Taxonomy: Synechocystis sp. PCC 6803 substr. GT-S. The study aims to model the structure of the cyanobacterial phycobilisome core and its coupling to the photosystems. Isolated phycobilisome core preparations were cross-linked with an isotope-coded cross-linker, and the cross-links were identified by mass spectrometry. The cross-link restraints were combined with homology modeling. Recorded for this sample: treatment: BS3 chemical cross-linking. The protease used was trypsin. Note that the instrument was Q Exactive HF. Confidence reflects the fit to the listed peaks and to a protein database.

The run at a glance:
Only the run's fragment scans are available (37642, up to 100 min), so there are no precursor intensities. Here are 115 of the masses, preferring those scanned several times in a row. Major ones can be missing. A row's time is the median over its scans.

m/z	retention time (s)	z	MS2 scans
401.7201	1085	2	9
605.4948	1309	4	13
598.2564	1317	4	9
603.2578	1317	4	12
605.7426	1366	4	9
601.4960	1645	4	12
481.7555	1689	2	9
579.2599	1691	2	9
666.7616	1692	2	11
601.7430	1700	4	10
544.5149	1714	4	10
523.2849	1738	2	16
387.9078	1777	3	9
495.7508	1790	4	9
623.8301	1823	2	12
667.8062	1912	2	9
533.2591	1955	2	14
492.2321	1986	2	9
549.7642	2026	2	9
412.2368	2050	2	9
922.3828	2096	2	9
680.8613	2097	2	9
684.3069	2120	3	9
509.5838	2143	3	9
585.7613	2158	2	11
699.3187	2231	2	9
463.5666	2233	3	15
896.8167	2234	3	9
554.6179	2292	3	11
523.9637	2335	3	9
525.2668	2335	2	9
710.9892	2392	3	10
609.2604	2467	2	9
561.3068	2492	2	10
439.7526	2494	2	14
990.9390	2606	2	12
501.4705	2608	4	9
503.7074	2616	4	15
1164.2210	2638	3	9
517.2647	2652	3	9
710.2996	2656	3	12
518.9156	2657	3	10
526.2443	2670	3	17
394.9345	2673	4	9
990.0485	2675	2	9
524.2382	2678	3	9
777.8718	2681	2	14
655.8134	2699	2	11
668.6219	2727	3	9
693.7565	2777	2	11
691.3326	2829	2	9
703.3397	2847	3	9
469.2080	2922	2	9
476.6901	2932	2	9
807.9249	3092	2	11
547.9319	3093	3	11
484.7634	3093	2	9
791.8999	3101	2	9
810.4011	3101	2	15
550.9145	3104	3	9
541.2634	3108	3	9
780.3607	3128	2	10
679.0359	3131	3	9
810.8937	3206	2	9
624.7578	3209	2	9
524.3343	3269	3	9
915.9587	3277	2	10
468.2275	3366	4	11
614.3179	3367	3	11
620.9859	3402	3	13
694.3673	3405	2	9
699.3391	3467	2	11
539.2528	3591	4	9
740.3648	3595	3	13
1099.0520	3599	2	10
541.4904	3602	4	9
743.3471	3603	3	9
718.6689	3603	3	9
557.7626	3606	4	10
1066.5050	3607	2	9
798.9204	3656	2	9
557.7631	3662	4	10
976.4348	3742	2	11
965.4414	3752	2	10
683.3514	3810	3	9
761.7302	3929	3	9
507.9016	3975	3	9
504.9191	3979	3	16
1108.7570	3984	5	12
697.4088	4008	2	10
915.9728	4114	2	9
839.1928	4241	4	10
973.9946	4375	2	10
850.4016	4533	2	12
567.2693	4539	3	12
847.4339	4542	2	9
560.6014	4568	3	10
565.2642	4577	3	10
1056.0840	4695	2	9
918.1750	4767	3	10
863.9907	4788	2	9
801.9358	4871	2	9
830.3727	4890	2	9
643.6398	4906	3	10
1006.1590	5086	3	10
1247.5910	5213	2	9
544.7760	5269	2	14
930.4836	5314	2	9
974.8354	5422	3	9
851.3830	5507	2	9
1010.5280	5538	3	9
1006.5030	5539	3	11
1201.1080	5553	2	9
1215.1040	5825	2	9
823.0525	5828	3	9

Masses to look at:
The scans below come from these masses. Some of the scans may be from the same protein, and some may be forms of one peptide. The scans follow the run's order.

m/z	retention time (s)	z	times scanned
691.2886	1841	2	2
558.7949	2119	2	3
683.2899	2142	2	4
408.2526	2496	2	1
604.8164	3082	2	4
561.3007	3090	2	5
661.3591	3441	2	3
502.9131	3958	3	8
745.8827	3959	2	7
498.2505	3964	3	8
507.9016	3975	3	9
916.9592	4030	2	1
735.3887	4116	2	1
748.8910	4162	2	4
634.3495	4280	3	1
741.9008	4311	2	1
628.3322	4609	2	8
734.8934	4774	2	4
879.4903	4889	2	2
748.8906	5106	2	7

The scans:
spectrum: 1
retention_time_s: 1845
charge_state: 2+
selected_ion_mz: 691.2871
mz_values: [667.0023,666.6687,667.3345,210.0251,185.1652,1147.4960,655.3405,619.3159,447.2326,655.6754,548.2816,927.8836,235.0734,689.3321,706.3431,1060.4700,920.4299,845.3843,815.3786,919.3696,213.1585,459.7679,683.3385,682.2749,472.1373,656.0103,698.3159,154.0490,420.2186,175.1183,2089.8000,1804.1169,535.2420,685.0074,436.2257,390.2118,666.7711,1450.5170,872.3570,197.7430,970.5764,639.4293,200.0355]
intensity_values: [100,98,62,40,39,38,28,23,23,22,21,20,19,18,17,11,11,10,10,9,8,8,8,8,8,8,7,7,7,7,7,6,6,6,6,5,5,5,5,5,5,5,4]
Possible peptides: {"SM(+15.99)SGGTFYDSGTR": "90%"}
Protein: General secretion pathway protein G (hofG, P73704)
Peak labels:
ion	m/z
y(1)	175.1183
b(2)	235.0734
y(4)	420.2186
y(5)	535.2420
precursor-H2O++	682.2749
y(6)	698.3159
y(7)	845.3843
y(10)	1060.4700
y(11)	1147.4960

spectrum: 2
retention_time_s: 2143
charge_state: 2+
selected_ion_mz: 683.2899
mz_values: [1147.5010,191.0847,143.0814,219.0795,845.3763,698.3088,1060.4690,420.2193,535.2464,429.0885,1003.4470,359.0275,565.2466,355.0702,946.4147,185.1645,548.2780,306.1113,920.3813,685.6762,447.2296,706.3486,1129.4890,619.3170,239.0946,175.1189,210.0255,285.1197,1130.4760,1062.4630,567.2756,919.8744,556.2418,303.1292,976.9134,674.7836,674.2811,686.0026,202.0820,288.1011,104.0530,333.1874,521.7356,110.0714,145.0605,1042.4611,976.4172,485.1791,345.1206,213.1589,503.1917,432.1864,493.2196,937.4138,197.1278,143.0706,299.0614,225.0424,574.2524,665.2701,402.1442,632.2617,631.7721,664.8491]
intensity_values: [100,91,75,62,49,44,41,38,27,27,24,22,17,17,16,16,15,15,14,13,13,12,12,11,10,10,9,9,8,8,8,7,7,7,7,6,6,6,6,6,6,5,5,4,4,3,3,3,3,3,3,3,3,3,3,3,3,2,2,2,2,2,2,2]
Relative to scan 1, this peptide measures about 15.99 Da lighter. Shared peaks include that scan's y(1), y(4), y(5), y(6), y(7), y(10) and y(11). Moved by the same mass: that scan's b(2) to 219.0795.
Possible peptides: {"SMSGGTFYDSGTR": "99%"}
Protein: General secretion pathway protein G (hofG, P73704)
Peak labels:
ion	m/z
immonium M	104.0530
int(SG)	145.0605
y(1)	175.1189
a(2)	191.0847
int(SGG)	202.0820
b(2)	219.0795
b(3)-H2O	288.1011
int(SGGT)	303.1292
b(3)	306.1113
y(3)	333.1874
b(4)-H2O	345.1206
b(5)-H2O	402.1442
y(4)	420.2193
y(9)-H2O++	493.2196
b(6)-H2O	503.1917
y(10)-H2O++	521.7356
y(5)	535.2464
y(11)-H2O++	565.2466
y(11)++	574.2524
precursor-H2O++	674.2811
precursor-H2O++ isotope	674.7836
y(6)	698.3088
y(7)	845.3763
y(9)	1003.4470
y(10)-H2O	1042.4611
y(10)	1060.4690
y(11)-H2O	1129.4890
y(11)-NH3	1130.4760
y(11)	1147.5010

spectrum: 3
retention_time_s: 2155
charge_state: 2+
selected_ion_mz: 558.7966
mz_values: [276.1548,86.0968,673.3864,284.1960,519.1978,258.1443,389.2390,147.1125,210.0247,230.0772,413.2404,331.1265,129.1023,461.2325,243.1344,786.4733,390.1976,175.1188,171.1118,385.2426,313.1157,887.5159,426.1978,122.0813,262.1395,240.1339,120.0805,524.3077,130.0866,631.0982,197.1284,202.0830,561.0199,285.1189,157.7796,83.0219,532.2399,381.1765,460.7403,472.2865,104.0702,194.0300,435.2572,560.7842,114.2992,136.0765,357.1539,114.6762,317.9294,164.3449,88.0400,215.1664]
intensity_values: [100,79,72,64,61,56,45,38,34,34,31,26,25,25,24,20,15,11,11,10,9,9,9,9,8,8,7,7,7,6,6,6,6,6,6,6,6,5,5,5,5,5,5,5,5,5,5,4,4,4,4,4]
Possible peptides: {"DNTILVAGADK": "99%"}
Protein: Chaperonin GroEL 2 (groEL2, P22034)
Peak labels:
ion	m/z
immonium L/I	86.0968
a(1)	88.0400
y(1)-H2O	129.1023
y(1)-NH3	130.0866
y(1)	147.1125
a(2)	202.0830
b(2)	230.0772
y(2)	262.1395
int(LVA)	284.1960
b(3)-H2O	313.1157
b(3)	331.1265
y(4)	390.1976
b(4)-H2O	426.1978
y(9)-H2O++	435.2572
y(5)	461.2325
y(7)	673.3864
y(8)	786.4733
y(9)	887.5159

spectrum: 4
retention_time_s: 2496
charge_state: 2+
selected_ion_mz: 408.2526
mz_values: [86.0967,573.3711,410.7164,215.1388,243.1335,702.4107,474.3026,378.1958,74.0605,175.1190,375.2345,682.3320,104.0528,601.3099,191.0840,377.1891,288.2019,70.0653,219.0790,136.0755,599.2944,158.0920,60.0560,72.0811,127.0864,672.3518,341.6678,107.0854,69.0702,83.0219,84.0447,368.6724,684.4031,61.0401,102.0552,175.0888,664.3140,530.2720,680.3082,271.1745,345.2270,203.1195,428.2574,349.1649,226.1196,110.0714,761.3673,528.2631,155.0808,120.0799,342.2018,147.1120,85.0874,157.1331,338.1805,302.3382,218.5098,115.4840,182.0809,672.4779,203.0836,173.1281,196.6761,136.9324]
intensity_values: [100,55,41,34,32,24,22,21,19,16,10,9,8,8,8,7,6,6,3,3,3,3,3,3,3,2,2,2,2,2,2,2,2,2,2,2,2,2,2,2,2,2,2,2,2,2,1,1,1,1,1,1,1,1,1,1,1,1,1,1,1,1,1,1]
Possible peptides: {"IEVVSLR": "99%"}
Protein: Slr0650 protein (slr0650, Q55730)
Peak labels:
ion	m/z
immonium V	72.0811
immonium E-H2O	84.0447
immonium L/I	86.0967
immonium E	102.0552
y(1)-NH3	158.0920
y(1)	175.1190
a(2)	215.1388
b(2)	243.1335
y(2)-NH3	271.1745
y(2)	288.2019
b(3)	342.2018
y(3)	375.2345
y(4)	474.3026
y(5)	573.3711
y(6)-H2O	684.4031
y(6)	702.4107

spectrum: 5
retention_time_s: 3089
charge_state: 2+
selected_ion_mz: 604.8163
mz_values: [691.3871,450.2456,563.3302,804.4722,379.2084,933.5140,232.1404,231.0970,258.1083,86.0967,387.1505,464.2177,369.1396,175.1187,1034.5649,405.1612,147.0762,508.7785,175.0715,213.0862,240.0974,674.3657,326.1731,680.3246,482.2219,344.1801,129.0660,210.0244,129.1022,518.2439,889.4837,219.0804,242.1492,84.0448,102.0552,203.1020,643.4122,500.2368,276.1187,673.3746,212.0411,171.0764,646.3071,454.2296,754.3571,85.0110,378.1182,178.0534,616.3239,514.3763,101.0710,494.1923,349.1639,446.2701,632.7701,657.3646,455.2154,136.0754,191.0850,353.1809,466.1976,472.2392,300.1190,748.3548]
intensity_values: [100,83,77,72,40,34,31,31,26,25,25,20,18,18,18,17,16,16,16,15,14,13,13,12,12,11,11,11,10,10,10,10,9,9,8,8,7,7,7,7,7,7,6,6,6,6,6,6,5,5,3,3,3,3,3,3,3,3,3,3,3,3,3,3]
Possible peptides: {"SSTELQIAFGR": "99%"}
Protein: C-phycocyanin alpha subunit (cpcA, Q54715)
Peak labels:
ion	m/z
immonium E-H2O	84.0448
immonium L/I	86.0967
immonium Q	101.0710
immonium E	102.0552
a(2)	147.0762
b(2)	175.0715
y(1)	175.1187
int(TE-CO)	203.1020
int(TE-H2O)	213.0862
int(TE)	231.0970
y(2)	232.1404
int(LQ)	242.1492
b(3)-H2O	258.1083
b(3)	276.1187
int(TEL-H2O)	326.1731
int(TEL)	344.1801
y(3)	379.2084
b(4)-H2O	387.1505
b(4)	405.1612
y(4)	450.2456
int(TELQ)	472.2392
b(5)-H2O	500.2368
y(9)-H2O++	508.7785
b(5)	518.2439
y(5)	563.3302
b(6)	646.3071
y(6)-NH3	674.3657
y(6)	691.3871
y(7)	804.4722
y(8)	933.5140
y(9)	1034.5649

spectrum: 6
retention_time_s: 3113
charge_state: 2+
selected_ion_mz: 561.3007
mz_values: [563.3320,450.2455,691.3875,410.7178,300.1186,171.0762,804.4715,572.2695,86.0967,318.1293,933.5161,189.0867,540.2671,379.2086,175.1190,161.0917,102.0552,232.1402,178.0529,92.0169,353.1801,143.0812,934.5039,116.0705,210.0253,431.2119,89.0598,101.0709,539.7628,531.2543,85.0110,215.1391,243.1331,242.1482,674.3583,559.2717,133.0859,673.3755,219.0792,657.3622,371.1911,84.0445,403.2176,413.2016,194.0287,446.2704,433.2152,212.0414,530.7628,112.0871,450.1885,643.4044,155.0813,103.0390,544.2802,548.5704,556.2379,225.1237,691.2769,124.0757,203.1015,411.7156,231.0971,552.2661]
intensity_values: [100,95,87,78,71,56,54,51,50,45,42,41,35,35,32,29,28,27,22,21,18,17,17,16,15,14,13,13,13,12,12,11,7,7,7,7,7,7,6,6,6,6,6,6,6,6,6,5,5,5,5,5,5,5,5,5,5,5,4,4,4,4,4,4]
Compared with scan 5, the neutral mass is about 87.03 Da lighter. Shared peaks include that scan's y(1), y(2), y(3), y(4), y(5), y(6), y(7) and y(8). Shifted by that mass: that scan's b(3) to 189.0867 (b(2) here), b(4) to 318.1293 (b(3) here), b(5) to 431.2119 (b(4) here), b(6) to 559.2717 (b(5) here).
Possible peptides: {"STELQIAFGR": "99%"}
Protein: C-phycocyanin alpha subunit (cpcA, Q54715)
Peak labels:
ion	m/z
immonium E-H2O	84.0445
immonium L/I	86.0967
immonium Q	101.0709
immonium E	102.0552
immonium R-NH3	112.0871
a(2)	161.0917
b(2)-H2O	171.0762
y(1)	175.1190
b(2)	189.0867
int(TE-CO)	203.1015
int(EL-CO)	215.1391
int(EL-H2O)	225.1237
int(TE)	231.0971
y(2)	232.1402
int(LQ)	242.1482
int(EL)	243.1331
b(3)-H2O	300.1186
b(3)	318.1293
int(ELQ-H2O)	353.1801
int(ELQ)	371.1911
y(3)	379.2086
a(4)	403.2176
b(4)-H2O	413.2016
b(4)	431.2119
y(4)-NH3	433.2152
y(4)	450.2455
b(5)	559.2717
y(5)	563.3320
y(6)-NH3	674.3583
y(6)	691.3875
y(7)	804.4715
y(8)	933.5161

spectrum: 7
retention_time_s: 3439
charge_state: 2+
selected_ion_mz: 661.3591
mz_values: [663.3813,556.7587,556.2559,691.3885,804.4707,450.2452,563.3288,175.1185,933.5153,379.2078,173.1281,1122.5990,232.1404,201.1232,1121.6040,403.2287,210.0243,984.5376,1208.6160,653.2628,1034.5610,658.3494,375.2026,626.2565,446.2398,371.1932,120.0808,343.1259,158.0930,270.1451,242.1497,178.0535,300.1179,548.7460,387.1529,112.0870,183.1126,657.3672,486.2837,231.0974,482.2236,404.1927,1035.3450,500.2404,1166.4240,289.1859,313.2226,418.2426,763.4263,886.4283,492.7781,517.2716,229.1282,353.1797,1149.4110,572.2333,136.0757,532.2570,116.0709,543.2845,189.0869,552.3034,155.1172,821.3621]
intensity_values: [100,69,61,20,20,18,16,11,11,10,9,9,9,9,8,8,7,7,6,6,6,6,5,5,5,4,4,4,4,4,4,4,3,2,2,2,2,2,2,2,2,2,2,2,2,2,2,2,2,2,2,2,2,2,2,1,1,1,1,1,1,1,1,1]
Compared with scan 5, this peptide measures about 113.09 Da heavier. Shared peaks include that scan's y(2), y(3), y(4), y(5), y(6), y(7), y(8) and y(9).
Possible peptides: {"LSSTELQIAFGR": "99%"}
Protein: C-phycocyanin alpha subunit (cpcA, Q54715)
Peak labels:
ion	m/z
immonium R-NH3	112.0870
immonium F	120.0808
y(1)-NH3	158.0930
a(2)	173.1281
y(1)	175.1185
b(2)-H2O	183.1126
b(2)	201.1232
y(2)	232.1404
b(3)-H2O	270.1451
b(4)-H2O	371.1932
y(3)	379.2078
y(4)	450.2452
y(5)	563.3288
y(6)	691.3885
y(7)	804.4707
y(8)	933.5153
y(9)	1034.5610
y(11)	1208.6160

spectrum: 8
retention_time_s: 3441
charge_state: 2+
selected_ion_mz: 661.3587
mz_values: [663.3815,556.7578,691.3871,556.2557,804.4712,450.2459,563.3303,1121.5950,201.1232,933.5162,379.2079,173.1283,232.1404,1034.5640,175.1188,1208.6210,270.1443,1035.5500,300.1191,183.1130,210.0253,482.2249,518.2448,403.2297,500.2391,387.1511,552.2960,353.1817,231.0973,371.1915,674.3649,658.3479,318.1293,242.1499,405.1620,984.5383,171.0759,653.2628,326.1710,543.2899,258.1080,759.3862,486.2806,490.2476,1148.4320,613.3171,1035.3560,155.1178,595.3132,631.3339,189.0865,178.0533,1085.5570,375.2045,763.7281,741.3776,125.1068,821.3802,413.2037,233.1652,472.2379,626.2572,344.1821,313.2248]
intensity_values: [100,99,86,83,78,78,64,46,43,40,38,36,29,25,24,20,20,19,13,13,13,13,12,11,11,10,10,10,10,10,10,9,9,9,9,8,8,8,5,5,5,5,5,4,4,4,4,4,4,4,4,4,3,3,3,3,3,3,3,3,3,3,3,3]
Same precursor as scan 7 and at about the same time. The peaks in common include scan 7's y(3), y(4), y(5), y(6), y(7), y(8), y(9) and y(11).
Possible peptides: {"LSSTELQIAFGR": "99%"}
Protein: C-phycocyanin alpha subunit (cpcA, Q54715)
Peak labels:
ion	m/z
int(ST-H2O)	171.0759
a(2)	173.1283
y(1)	175.1188
b(2)-H2O	183.1130
int(ST)	189.0865
b(2)	201.1232
int(TE)	231.0973
y(2)	232.1404
int(LQ)	242.1499
b(3)-H2O	270.1443
int(STE-H2O)	300.1191
int(STE)	318.1293
int(TEL-H2O)	326.1710
int(TEL)	344.1821
b(4)-H2O	371.1915
y(3)	379.2079
int(SSTE)	405.1620
y(4)	450.2459
int(TELQ)	472.2379
a(5)	490.2476
b(5)-H2O	500.2391
b(5)	518.2448
y(10)-H2O++	552.2960
y(5)	563.3303
b(6)-H2O	613.3171
b(6)	631.3339
y(6)-NH3	674.3649
y(6)	691.3871
b(7)-H2O	741.3776
b(7)	759.3862
y(7)	804.4712
y(8)	933.5162
y(9)	1034.5640
y(10)	1121.5950
y(11)	1208.6210

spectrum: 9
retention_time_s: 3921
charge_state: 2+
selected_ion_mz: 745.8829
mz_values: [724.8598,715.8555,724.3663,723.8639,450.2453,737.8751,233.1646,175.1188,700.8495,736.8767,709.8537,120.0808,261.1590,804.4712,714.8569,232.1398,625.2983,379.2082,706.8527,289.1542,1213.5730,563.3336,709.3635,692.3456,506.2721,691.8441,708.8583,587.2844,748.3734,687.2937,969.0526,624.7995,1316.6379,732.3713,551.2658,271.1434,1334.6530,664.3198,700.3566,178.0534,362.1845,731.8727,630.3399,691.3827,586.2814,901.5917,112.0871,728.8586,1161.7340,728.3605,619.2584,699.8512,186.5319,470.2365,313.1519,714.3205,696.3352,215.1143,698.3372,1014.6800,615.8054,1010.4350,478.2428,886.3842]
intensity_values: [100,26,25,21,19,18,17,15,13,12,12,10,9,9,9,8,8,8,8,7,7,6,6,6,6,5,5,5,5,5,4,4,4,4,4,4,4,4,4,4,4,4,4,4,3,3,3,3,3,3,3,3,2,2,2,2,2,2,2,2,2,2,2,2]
Relative to scan 7, this peptide measures about 169.05 Da heavier. Recurring here: that scan's y(1), y(2), y(3), y(4), y(5), y(6) and y(7).
Possible peptides: {"FLSSTELQIAFGR and a sodium ion in place of a proton (+21.982 Da), position not fixed by the fragments": "90%"}
Protein: C-phycocyanin alpha subunit (cpcA, Q54715)
Peak labels:
ion	m/z
immonium R-NH3	112.0871
immonium F	120.0808
y(1)	175.1188
y(2)-NH3	215.1143
y(2)	232.1398
a(2)	233.1646
b(2)	261.1590
y(3)-NH3	362.1845
y(3)	379.2082
y(4)	450.2453
y(5)	563.3336
y(11)++	615.8054
b(6)	687.2937
y(6)	691.3827
precursor-H2O++	736.8767
y(7)	804.4712
y(11)-NH3	1213.5730
b(12)	1316.6379

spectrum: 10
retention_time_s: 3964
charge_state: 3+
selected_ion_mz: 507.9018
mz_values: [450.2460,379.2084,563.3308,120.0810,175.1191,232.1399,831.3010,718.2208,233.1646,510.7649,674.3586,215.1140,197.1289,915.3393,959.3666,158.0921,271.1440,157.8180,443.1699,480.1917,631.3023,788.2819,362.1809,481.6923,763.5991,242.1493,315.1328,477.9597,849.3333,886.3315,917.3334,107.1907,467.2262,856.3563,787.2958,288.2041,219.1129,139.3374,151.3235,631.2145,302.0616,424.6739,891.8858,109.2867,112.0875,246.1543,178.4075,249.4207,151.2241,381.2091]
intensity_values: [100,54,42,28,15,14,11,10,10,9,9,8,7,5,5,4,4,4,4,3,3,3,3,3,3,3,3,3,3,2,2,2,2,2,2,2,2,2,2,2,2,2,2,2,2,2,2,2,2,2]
Against scan 9, this peptide measures about 30.93 Da heavier. Recurring here: that scan's y(1), y(2), y(3), y(4) and y(5). Moved by the same mass: that scan's b(6) to 718.2208.
Possible peptides: {"FLSSTELQIAFGR plus an iron(III) ion in place of three protons (+52.911 Da), site not determined": "90%"}
Protein: C-phycocyanin alpha subunit (cpcA, Q54715)
Peak labels:
ion	m/z
immonium R-NH3	112.0875
immonium F	120.0810
y(1)-NH3	158.0921
y(1)	175.1191
y(2)-NH3	215.1140
int(AF)	219.1129
y(2)	232.1399
a(2)	233.1646
int(LQ)	242.1493
y(3)-NH3	362.1809
y(3)	379.2084
y(4)	450.2460
y(5)	563.3308
y(6)-NH3	674.3586
b(6)	718.2208
b(7)	831.3010
b(8)	959.3666

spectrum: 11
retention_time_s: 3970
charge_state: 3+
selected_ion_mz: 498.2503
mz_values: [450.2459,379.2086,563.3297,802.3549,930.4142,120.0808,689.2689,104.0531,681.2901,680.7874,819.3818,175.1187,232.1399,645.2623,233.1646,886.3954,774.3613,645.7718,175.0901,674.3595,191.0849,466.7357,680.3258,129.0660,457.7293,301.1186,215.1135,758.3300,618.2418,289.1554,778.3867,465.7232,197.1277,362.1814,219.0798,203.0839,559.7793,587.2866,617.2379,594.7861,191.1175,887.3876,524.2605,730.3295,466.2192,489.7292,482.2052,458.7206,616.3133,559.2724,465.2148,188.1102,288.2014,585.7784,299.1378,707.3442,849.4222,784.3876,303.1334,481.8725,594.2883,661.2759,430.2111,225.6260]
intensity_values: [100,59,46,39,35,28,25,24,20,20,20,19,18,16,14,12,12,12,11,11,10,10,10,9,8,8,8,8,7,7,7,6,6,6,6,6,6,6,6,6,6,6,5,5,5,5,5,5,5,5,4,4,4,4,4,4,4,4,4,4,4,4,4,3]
Relative to scan 9, the neutral mass is about 1.98 Da heavier. Recurring here: scan 9's y(1), y(2), y(3), y(4) and y(5). Moved by the same mass: scan 9's b(6) to 689.2689.
Possible peptides: {"FLSSTELQIAFGR and an aluminium ion in place of three protons (+23.958 Da), position not fixed by the fragments": "90%"}
Protein: C-phycocyanin alpha subunit (cpcA, Q54715)
Peak labels:
ion	m/z
immonium F	120.0808
y(1)	175.1187
y(2)-NH3	215.1135
y(4)++	225.6260
y(2)	232.1399
a(2)	233.1646
y(3)-NH3	362.1814
y(3)	379.2086
y(4)	450.2459
y(5)	563.3297
a(6)	661.2759
y(6)-NH3	674.3595
b(6)	689.2689
a(7)	774.3613
b(7)	802.3549
b(8)	930.4142

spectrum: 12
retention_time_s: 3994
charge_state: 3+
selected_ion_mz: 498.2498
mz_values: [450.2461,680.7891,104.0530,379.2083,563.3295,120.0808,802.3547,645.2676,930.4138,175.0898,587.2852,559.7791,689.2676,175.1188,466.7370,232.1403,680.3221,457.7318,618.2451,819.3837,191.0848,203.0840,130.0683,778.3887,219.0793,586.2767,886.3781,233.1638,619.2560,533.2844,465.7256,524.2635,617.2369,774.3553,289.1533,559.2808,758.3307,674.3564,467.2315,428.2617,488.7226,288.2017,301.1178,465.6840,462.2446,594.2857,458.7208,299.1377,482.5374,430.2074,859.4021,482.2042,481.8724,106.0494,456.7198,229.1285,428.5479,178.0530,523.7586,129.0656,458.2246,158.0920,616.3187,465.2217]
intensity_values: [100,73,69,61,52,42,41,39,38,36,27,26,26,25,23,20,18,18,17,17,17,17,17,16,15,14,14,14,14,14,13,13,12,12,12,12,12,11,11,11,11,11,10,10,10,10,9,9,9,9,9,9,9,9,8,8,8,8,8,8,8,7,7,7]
Same precursor as scan 11 and at about the same time. The peaks in common include that scan's b(6), b(7), b(8), y(1), y(2), y(3), y(4) and y(5).
Possible peptides: {"FLSSTELQIAFGR, carrying an aluminium ion in place of three protons (+23.958 Da) at an undetermined site": "90%"}
Protein: C-phycocyanin alpha subunit (cpcA, Q54715)
Peak labels:
ion	m/z
immonium F	120.0808
y(1)-NH3	158.0920
y(1)	175.1188
y(2)	232.1403
a(2)	233.1638
y(3)	379.2083
y(4)	450.2461
y(5)	563.3295
y(6)-NH3	674.3564
b(6)	689.2676
a(7)	774.3553
b(7)	802.3547
b(8)	930.4138

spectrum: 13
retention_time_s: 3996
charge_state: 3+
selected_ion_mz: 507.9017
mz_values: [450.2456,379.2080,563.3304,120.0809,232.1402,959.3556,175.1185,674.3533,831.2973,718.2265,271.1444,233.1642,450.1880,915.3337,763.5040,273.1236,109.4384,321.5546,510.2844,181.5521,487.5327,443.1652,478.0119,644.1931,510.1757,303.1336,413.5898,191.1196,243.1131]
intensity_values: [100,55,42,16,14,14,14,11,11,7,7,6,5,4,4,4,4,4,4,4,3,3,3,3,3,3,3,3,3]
Same precursor as scan 10. The peaks in common include scan 10's b(6), y(1), y(2), y(3), y(4) and y(5).
Possible peptides: {"FLSSTELQIAFGR plus an iron(III) ion in place of three protons (+52.911 Da), site not determined": "90%"}
Protein: C-phycocyanin alpha subunit (cpcA, Q54715)
Peak labels:
ion	m/z
immonium F	120.0809
y(1)	175.1185
y(2)	232.1402
a(2)	233.1642
y(3)	379.2080
y(4)	450.2456
y(5)	563.3304
y(6)-NH3	674.3533
b(6)	718.2265

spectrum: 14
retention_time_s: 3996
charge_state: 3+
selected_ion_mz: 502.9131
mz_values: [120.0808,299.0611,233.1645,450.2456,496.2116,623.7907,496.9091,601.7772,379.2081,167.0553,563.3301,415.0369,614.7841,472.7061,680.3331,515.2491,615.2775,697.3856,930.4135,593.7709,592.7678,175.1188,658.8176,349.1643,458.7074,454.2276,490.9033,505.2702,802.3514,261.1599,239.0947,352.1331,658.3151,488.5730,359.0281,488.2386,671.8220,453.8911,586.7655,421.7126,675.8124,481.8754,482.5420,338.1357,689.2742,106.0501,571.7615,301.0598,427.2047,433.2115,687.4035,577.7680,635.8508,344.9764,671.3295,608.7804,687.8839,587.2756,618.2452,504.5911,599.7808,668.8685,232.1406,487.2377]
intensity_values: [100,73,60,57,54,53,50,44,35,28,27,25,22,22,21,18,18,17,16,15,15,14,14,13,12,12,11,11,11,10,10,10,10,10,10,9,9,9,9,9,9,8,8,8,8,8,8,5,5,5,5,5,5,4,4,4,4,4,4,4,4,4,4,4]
Compared with scan 11, this peptide measures about 13.99 Da heavier. Recurring here: that scan's y(1), y(2), y(3), y(4) and y(5).
Possible peptides: {"FLSSTELQIAFGR with a calcium ion in place of two protons (+37.947 Da); the site is not settled": "90%"}
Protein: C-phycocyanin alpha subunit (cpcA, Q54715)
Peak labels:
ion	m/z
immonium F	120.0808
y(1)	175.1188
y(2)	232.1406
a(2)	233.1645
b(2)	261.1599
y(3)	379.2081
y(4)	450.2456
y(12)+++	453.8911
y(12)+++ isotope	454.2276
precursor-H2O+++	496.9091
y(5)	563.3301
y(10)-NH3++	571.7615
y(11)-H2O++	614.7841
y(11)-NH3++	615.2775
y(11)++	623.7907
y(12)-H2O++	671.3295
y(12)-NH3++	671.8220
y(12)++	680.3331

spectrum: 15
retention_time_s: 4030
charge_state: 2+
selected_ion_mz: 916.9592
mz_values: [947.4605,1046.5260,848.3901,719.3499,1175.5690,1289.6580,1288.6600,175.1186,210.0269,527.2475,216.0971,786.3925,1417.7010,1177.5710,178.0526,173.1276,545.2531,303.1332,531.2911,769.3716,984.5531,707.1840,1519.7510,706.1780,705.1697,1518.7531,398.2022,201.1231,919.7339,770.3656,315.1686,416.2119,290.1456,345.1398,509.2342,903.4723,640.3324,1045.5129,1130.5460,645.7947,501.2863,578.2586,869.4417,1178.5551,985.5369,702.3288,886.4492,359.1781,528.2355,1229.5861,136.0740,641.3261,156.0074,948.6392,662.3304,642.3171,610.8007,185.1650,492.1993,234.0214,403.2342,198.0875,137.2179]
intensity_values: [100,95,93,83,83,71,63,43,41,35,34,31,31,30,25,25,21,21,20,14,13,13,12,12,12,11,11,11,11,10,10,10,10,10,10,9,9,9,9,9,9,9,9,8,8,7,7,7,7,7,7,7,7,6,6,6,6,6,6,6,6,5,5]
Possible peptides: {"SLNTELEVVEGMQIDR": "99%"}
Protein: Chaperonin GroEL 2 (groEL2, P22034)
Peak labels:
ion	m/z
a(2)	173.1276
y(1)	175.1186
int(NT-H2O)	198.0875
b(2)	201.1231
int(NT)	216.0971
y(2)	290.1456
b(3)	315.1686
int(NTE)	345.1398
b(4)-H2O	398.2022
y(3)	403.2342
b(4)	416.2119
b(5)-H2O	527.2475
b(5)-NH3	528.2355
y(4)	531.2911
b(5)	545.2531
b(6)-H2O	640.3324
y(5)	662.3304
y(6)-NH3	702.3288
y(6)	719.3499
b(7)-H2O	769.3716
b(7)-NH3	770.3656
y(7)	848.3901
b(8)	886.4492
y(8)	947.4605
y(9)	1046.5260
y(10)	1175.5690
y(11)	1288.6600
y(11) isotope	1289.6580
y(12)	1417.7010
y(13)	1518.7531
y(13) isotope	1519.7510

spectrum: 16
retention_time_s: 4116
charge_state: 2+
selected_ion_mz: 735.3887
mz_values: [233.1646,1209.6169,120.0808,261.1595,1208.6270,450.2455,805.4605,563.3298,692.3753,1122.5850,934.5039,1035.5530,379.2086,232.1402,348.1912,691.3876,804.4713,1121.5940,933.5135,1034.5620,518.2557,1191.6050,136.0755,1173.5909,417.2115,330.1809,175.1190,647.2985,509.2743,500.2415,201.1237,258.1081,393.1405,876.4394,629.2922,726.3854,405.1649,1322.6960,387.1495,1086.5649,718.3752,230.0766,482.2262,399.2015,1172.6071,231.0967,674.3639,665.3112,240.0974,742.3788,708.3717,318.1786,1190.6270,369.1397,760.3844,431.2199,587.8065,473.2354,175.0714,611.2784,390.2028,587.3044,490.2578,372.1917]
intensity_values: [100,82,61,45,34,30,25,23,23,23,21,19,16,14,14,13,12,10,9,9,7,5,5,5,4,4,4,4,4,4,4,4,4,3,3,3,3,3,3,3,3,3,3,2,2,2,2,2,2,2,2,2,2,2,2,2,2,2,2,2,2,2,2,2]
Possible peptides: {"FLSSTELQIAFGR at M+1": "55%", "FLSSTELQ(+0.98)IAFGR": "35%"}
A deamidated peptide is hard to tell from a heavier isotope of the unmodified one.
Protein: C-phycocyanin alpha subunit (cpcA, Q54715)
Peak labels for the leading candidate:
ion	m/z
immonium F	120.0808
int(SS)	175.0714
y(1)	175.1190
int(LS)	201.1237
int(TE)	231.0967
y(2)	232.1402
a(2)	233.1646
b(2)	261.1595
b(3)-H2O	330.1809
b(3)	348.1912
y(3)	379.2086
b(4)-H2O	417.2115
y(4)	450.2455
y(9)-NH3++	509.2743
b(5)-H2O	518.2557
y(5)	563.3298
b(6)-H2O	647.2985
b(6)	665.3112
y(6)-NH3	674.3639
y(6)	691.3876
precursor-NH3++	726.3854
b(7)-H2O	760.3844
y(7)	804.4713
y(8)	933.5135
y(9)	1034.5620
y(10)	1121.5940
y(11)-NH3	1191.6050
y(11)	1208.6270

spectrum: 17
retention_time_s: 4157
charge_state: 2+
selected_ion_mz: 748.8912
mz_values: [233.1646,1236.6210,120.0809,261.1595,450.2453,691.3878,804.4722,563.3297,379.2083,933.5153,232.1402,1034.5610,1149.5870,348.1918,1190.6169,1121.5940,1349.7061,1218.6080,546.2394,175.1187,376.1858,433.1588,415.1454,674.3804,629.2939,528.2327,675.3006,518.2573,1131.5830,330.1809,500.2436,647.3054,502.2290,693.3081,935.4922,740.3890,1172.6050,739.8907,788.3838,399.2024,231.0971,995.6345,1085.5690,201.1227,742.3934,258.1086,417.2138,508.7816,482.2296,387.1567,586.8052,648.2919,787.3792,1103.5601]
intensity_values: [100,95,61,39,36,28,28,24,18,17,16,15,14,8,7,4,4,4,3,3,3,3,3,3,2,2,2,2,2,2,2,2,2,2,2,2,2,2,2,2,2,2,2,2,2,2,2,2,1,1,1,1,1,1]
Relative to scan 11, this peptide measures about 4.04 Da heavier. Shared peaks include that scan's y(1), y(2), y(3), y(4) and y(5). Moved by the same mass: scan 11's b(6) to 693.3081.
Possible peptides: {"FLSS(+27.99)TELQIAFGR": "90%"}
Protein: C-phycocyanin alpha subunit (cpcA, Q54715)
Peak labels:
ion	m/z
immonium F	120.0809
y(1)	175.1187
int(LS)	201.1227
int(TE)	231.0971
y(2)	232.1402
a(2)	233.1646
b(2)	261.1595
b(3)-H2O	330.1809
b(3)	348.1918
y(3)	379.2083
int(SS(+27.99)TE)	433.1588
y(4)	450.2453
y(9)-H2O++	508.7816
y(5)	563.3297
b(6)-H2O	675.3006
y(6)	691.3878
b(6)	693.3081
precursor-H2O++	739.8907
precursor-H2O++ isotope	740.3890
b(7)-H2O	788.3838
y(7)	804.4722
y(8)	933.5153
y(9)	1034.5610
y(10)-H2O	1131.5830
y(10)	1149.5870
y(11)-H2O	1218.6080
y(11)	1236.6210
y(12)	1349.7061

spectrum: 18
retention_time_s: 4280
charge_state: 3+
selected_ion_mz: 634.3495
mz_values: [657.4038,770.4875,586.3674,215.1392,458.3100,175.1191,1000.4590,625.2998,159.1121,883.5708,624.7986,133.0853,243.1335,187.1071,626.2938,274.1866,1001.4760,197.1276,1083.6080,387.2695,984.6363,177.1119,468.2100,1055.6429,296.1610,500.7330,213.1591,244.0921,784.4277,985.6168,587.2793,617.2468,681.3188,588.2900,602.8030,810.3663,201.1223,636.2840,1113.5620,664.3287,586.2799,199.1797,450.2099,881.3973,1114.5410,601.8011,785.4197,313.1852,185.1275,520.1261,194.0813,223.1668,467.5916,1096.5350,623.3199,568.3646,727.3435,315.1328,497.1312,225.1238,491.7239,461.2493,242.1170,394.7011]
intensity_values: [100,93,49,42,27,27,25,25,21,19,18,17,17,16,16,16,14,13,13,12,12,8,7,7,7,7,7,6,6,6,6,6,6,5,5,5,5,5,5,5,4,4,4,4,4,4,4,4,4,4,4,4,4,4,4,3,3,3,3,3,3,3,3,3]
Possible peptides: {"EIAGDGTTTATIIAQALVR": "99%"}
Protein: Chaperonin GroEL 2 (groEL2, P22034)
Peak labels:
ion	m/z
y(1)	175.1191
int(IA)	185.1275
int(LV)	213.1591
a(2)	215.1392
b(2)-H2O	225.1238
b(2)	243.1335
int(AGD)	244.0921
y(2)	274.1866
b(3)-H2O	296.1610
int(IAQ)	313.1852
y(3)	387.2695
y(4)	458.3100
b(5)-H2O	468.2100
y(5)	586.3674
y(6)	657.4038
y(7)	770.4875
y(8)	883.5708
b(11)-H2O	1000.4590

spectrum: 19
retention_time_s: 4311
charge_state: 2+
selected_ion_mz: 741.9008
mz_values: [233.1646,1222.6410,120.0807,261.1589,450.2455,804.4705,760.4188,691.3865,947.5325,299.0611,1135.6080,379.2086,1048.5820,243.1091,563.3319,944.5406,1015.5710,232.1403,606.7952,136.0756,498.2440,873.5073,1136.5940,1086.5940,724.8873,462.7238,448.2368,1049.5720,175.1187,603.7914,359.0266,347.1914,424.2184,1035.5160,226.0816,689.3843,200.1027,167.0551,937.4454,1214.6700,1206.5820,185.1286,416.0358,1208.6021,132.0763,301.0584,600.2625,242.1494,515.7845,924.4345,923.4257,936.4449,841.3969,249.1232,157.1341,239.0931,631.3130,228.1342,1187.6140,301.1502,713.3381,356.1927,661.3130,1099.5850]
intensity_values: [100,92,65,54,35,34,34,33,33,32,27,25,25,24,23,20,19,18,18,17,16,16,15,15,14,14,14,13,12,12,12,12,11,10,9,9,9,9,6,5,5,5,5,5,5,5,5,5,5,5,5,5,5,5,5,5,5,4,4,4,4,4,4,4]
Relative to scan 9, this peptide measures about 7.96 Da lighter. Shared peaks include scan 9's b(2), y(1), y(2), y(3), y(4), y(5), y(6) and y(7).
Possible peptides: {"FLSSTE(+14.02)LQIAFGR": "90%"}
Protein: C-phycocyanin alpha subunit (cpcA, Q54715)
Peak labels:
ion	m/z
immonium F	120.0807
int(IA-CO)	157.1341
y(1)	175.1187
int(IA)	185.1286
y(2)	232.1403
a(2)	233.1646
int(LQ)	242.1494
b(2)	261.1589
y(3)	379.2086
y(4)	450.2455
y(9)-H2O++	515.7845
y(5)	563.3319
b(6)-H2O	661.3130
y(6)	691.3865
y(7)	804.4705
y(8)	947.5325
y(9)	1048.5820
y(10)	1135.6080
y(11)	1222.6410

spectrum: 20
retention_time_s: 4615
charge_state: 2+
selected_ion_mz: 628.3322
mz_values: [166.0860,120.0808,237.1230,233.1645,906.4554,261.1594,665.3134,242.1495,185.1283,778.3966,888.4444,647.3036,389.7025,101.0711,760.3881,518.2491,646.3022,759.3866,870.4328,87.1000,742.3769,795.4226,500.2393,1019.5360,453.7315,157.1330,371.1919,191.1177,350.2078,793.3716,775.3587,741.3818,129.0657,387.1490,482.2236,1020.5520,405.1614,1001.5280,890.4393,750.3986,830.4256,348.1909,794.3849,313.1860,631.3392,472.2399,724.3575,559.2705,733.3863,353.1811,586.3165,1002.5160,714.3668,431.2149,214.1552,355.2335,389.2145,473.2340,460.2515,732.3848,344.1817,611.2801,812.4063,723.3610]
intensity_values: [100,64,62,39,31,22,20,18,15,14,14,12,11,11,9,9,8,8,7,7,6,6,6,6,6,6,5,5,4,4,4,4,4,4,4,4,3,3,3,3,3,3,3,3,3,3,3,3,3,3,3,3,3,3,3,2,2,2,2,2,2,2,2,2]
Possible peptides: {"FLSSTELQIAF": "99%"}
Protein: C-phycocyanin alpha subunit (cpcA, Q54715)
Peak labels:
ion	m/z
immonium Q	101.0711
immonium F	120.0808
int(IA-CO)	157.1330
y(1)	166.0860
int(IA)	185.1283
int(LQ-CO)	214.1552
a(2)	233.1645
y(2)	237.1230
int(LQ)	242.1495
b(2)	261.1594
int(QIA)	313.1860
int(TEL)	344.1817
b(3)	348.1909
y(3)	350.2078
int(ELQ-H2O)	353.1811
int(LQI)	355.2335
int(ELQ)	371.1919
int(SSTE)	405.1614
int(STEL)	431.2149
y(4)-H2O	460.2515
int(TELQ)	472.2399
b(6)-H2O	647.3036
b(6)	665.3134
a(7)	750.3986
b(7)-H2O	760.3881
b(7)	778.3966
b(8)-H2O	888.4444
b(8)	906.4554
b(9)-H2O	1001.5280
b(9)-NH3	1002.5160
b(9)	1019.5360

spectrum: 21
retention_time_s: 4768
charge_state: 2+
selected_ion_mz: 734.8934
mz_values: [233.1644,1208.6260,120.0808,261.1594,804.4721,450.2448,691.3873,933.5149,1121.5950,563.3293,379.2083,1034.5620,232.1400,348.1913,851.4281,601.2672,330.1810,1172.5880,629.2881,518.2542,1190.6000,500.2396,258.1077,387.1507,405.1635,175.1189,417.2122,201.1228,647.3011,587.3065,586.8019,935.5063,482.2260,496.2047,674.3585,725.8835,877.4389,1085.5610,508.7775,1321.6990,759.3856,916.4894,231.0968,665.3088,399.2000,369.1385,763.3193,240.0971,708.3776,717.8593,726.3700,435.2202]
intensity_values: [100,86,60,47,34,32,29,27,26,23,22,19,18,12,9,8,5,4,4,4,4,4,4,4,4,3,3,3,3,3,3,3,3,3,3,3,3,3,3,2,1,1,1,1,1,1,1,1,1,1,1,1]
Relative to scan 19, this peptide measures about 14.01 Da lighter. The peaks in common include scan 19's b(2), y(1), y(2), y(3), y(4), y(5), y(6) and y(7). Moved by the same mass: that scan's y(8) to 933.5149, y(9) to 1034.5620, y(10) to 1121.5950, y(11) to 1208.6260.
Possible peptides: {"FLSSTELQIAFGR": "99%"}
Protein: C-phycocyanin alpha subunit (cpcA, Q54715)
Peak labels:
ion	m/z
immonium F	120.0808
y(1)	175.1189
int(LS)	201.1228
int(TE)	231.0968
y(2)	232.1400
a(2)	233.1644
b(2)	261.1594
b(3)-H2O	330.1810
b(3)	348.1913
y(3)	379.2083
int(SSTE)	405.1635
b(4)-H2O	417.2122
b(4)	435.2202
y(4)	450.2448
y(9)-H2O++	508.7775
y(5)	563.3293
b(6)-H2O	647.3011
b(6)	665.3088
y(6)-NH3	674.3585
y(6)	691.3873
precursor-H2O++	725.8835
y(7)	804.4721
y(8)-NH3	916.4894
y(8)	933.5149
y(9)	1034.5620
y(10)	1121.5950
y(11)	1208.6260
y(12)	1321.6990

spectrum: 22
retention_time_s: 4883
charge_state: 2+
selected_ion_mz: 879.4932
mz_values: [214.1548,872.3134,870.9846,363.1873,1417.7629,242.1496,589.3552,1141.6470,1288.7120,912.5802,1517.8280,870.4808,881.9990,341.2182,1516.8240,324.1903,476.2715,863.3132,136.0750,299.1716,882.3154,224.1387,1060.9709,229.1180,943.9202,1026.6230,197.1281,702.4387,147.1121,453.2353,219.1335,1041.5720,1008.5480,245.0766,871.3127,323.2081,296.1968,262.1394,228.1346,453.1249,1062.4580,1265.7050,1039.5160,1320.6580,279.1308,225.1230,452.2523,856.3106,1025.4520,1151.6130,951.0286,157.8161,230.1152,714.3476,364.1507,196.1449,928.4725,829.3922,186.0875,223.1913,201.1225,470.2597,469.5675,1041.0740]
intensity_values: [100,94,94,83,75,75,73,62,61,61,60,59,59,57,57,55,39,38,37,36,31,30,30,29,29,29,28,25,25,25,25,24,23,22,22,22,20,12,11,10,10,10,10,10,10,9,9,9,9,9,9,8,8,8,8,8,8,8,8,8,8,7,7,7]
Possible peptides: {"QLVEFDNPLILITDK": "90%"}
Protein: Chaperonin GroEL 2 (groEL2, P22034)
Peak labels:
ion	m/z
y(1)	147.1121
int(VE-CO)	201.1225
a(2)	214.1548
b(2)-H2O	224.1387
b(2)-NH3	225.1230
int(VE)	229.1180
b(2)	242.1496
y(2)	262.1394
b(3)-H2O	323.2081
b(3)-NH3	324.1903
b(3)	341.2182
y(3)	363.1873
b(4)-H2O	452.2523
b(4)-NH3	453.2353
b(4)	470.2597
y(4)	476.2715
y(5)	589.3552
y(6)	702.4387
b(6)-H2O	714.3476
precursor-H2O++	870.4808
precursor-H2O++ isotope	870.9846
y(8)	912.5802
y(9)	1026.6230
b(9)-NH3	1039.5160
y(10)	1141.6470
b(10)-H2O	1151.6130
y(11)	1288.7120
y(12)	1417.7629
y(13)	1516.8240
y(13) isotope	1517.8280

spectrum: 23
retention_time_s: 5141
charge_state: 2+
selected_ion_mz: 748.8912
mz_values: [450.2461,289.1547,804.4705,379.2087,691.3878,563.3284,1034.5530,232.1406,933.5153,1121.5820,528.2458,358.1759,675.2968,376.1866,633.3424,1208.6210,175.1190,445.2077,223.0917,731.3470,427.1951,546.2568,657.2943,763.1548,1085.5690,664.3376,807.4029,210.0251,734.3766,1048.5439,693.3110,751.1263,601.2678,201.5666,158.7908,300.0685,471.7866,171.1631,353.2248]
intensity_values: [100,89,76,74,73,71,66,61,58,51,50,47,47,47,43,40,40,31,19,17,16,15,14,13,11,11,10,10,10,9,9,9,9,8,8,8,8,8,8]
Same precursor as scan 17, but 16 min later. A modification may sit on another residue here, which would move the fragments between the two sites. Shared peaks include that scan's y(2), y(3), y(4), y(5), y(6), y(7), y(8) and y(9).
Possible peptides: {"(+27.99)-FLSSTELQIAFGR": "90%"}
Protein: C-phycocyanin alpha subunit (cpcA, Q54715)
Peak labels:
ion	m/z
y(1)	175.1190
y(2)	232.1406
b(2)	289.1547
b(3)-H2O	358.1759
b(3)	376.1866
y(3)	379.2087
b(4)-H2O	445.2077
y(4)	450.2461
b(5)-H2O	546.2568
y(5)	563.3284
b(6)-H2O	675.2968
y(6)	691.3878
b(6)	693.3110
y(7)	804.4705
y(8)	933.5153
y(9)	1034.5530
y(11)	1208.6210

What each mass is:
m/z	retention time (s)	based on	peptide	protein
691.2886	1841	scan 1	SM(+15.99)SGGTFYDSGTR	hofG
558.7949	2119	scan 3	DNTILVAGADK	groEL2
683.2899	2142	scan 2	SMSGGTFYDSGTR	hofG
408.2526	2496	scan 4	IEVVSLR	Slr0650 protein (Q55730)
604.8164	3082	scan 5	SSTELQIAFGR	cpcA
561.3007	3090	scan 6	STELQIAFGR	cpcA
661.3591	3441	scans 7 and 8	LSSTELQIAFGR	cpcA
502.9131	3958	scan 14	FLSSTELQIAFGR and a calcium ion in place of two protons (+37.947 Da), position not fixed by the fragments	cpcA
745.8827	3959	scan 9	FLSSTELQIAFGR with a sodium ion in place of a proton (+21.982 Da); the site is not settled	cpcA
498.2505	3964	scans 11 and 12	FLSSTELQIAFGR, carrying an aluminium ion in place of three protons (+23.958 Da) at an undetermined site	cpcA
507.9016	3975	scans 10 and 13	FLSSTELQIAFGR + an iron(III) ion in place of three protons (+52.911 Da) (site open)	cpcA
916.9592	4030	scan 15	SLNTELEVVEGMQIDR	groEL2
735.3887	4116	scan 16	FLSSTELQIAFGR at M+1 (uncertain)	cpcA
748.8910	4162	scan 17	FLSS(+27.99)TELQIAFGR	cpcA
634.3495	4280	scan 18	EIAGDGTTTATIIAQALVR	groEL2
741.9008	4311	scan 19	FLSSTE(+14.02)LQIAFGR	cpcA
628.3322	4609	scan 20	FLSSTELQIAF	cpcA
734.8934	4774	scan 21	FLSSTELQIAFGR	cpcA
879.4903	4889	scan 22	QLVEFDNPLILITDK	groEL2
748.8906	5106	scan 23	(+27.99)-FLSSTELQIAFGR	cpcA

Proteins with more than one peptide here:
- Scans 3, 15, 18 and 22: 4 peptides of Chaperonin GroEL 2 (groEL2, P22034). These scans cover residues 82-100, 180-195, 209-223 and 326-336 of its 552 residues.
- Scans 5, 6, 7, 8, 9, 10, 11, 12, 13, 14, 16, 17, 19, 20, 21 and 23: 5 peptides of C-phycocyanin alpha subunit (cpcA, Q54715). These scans cover residues 18-30 of its 162 residues.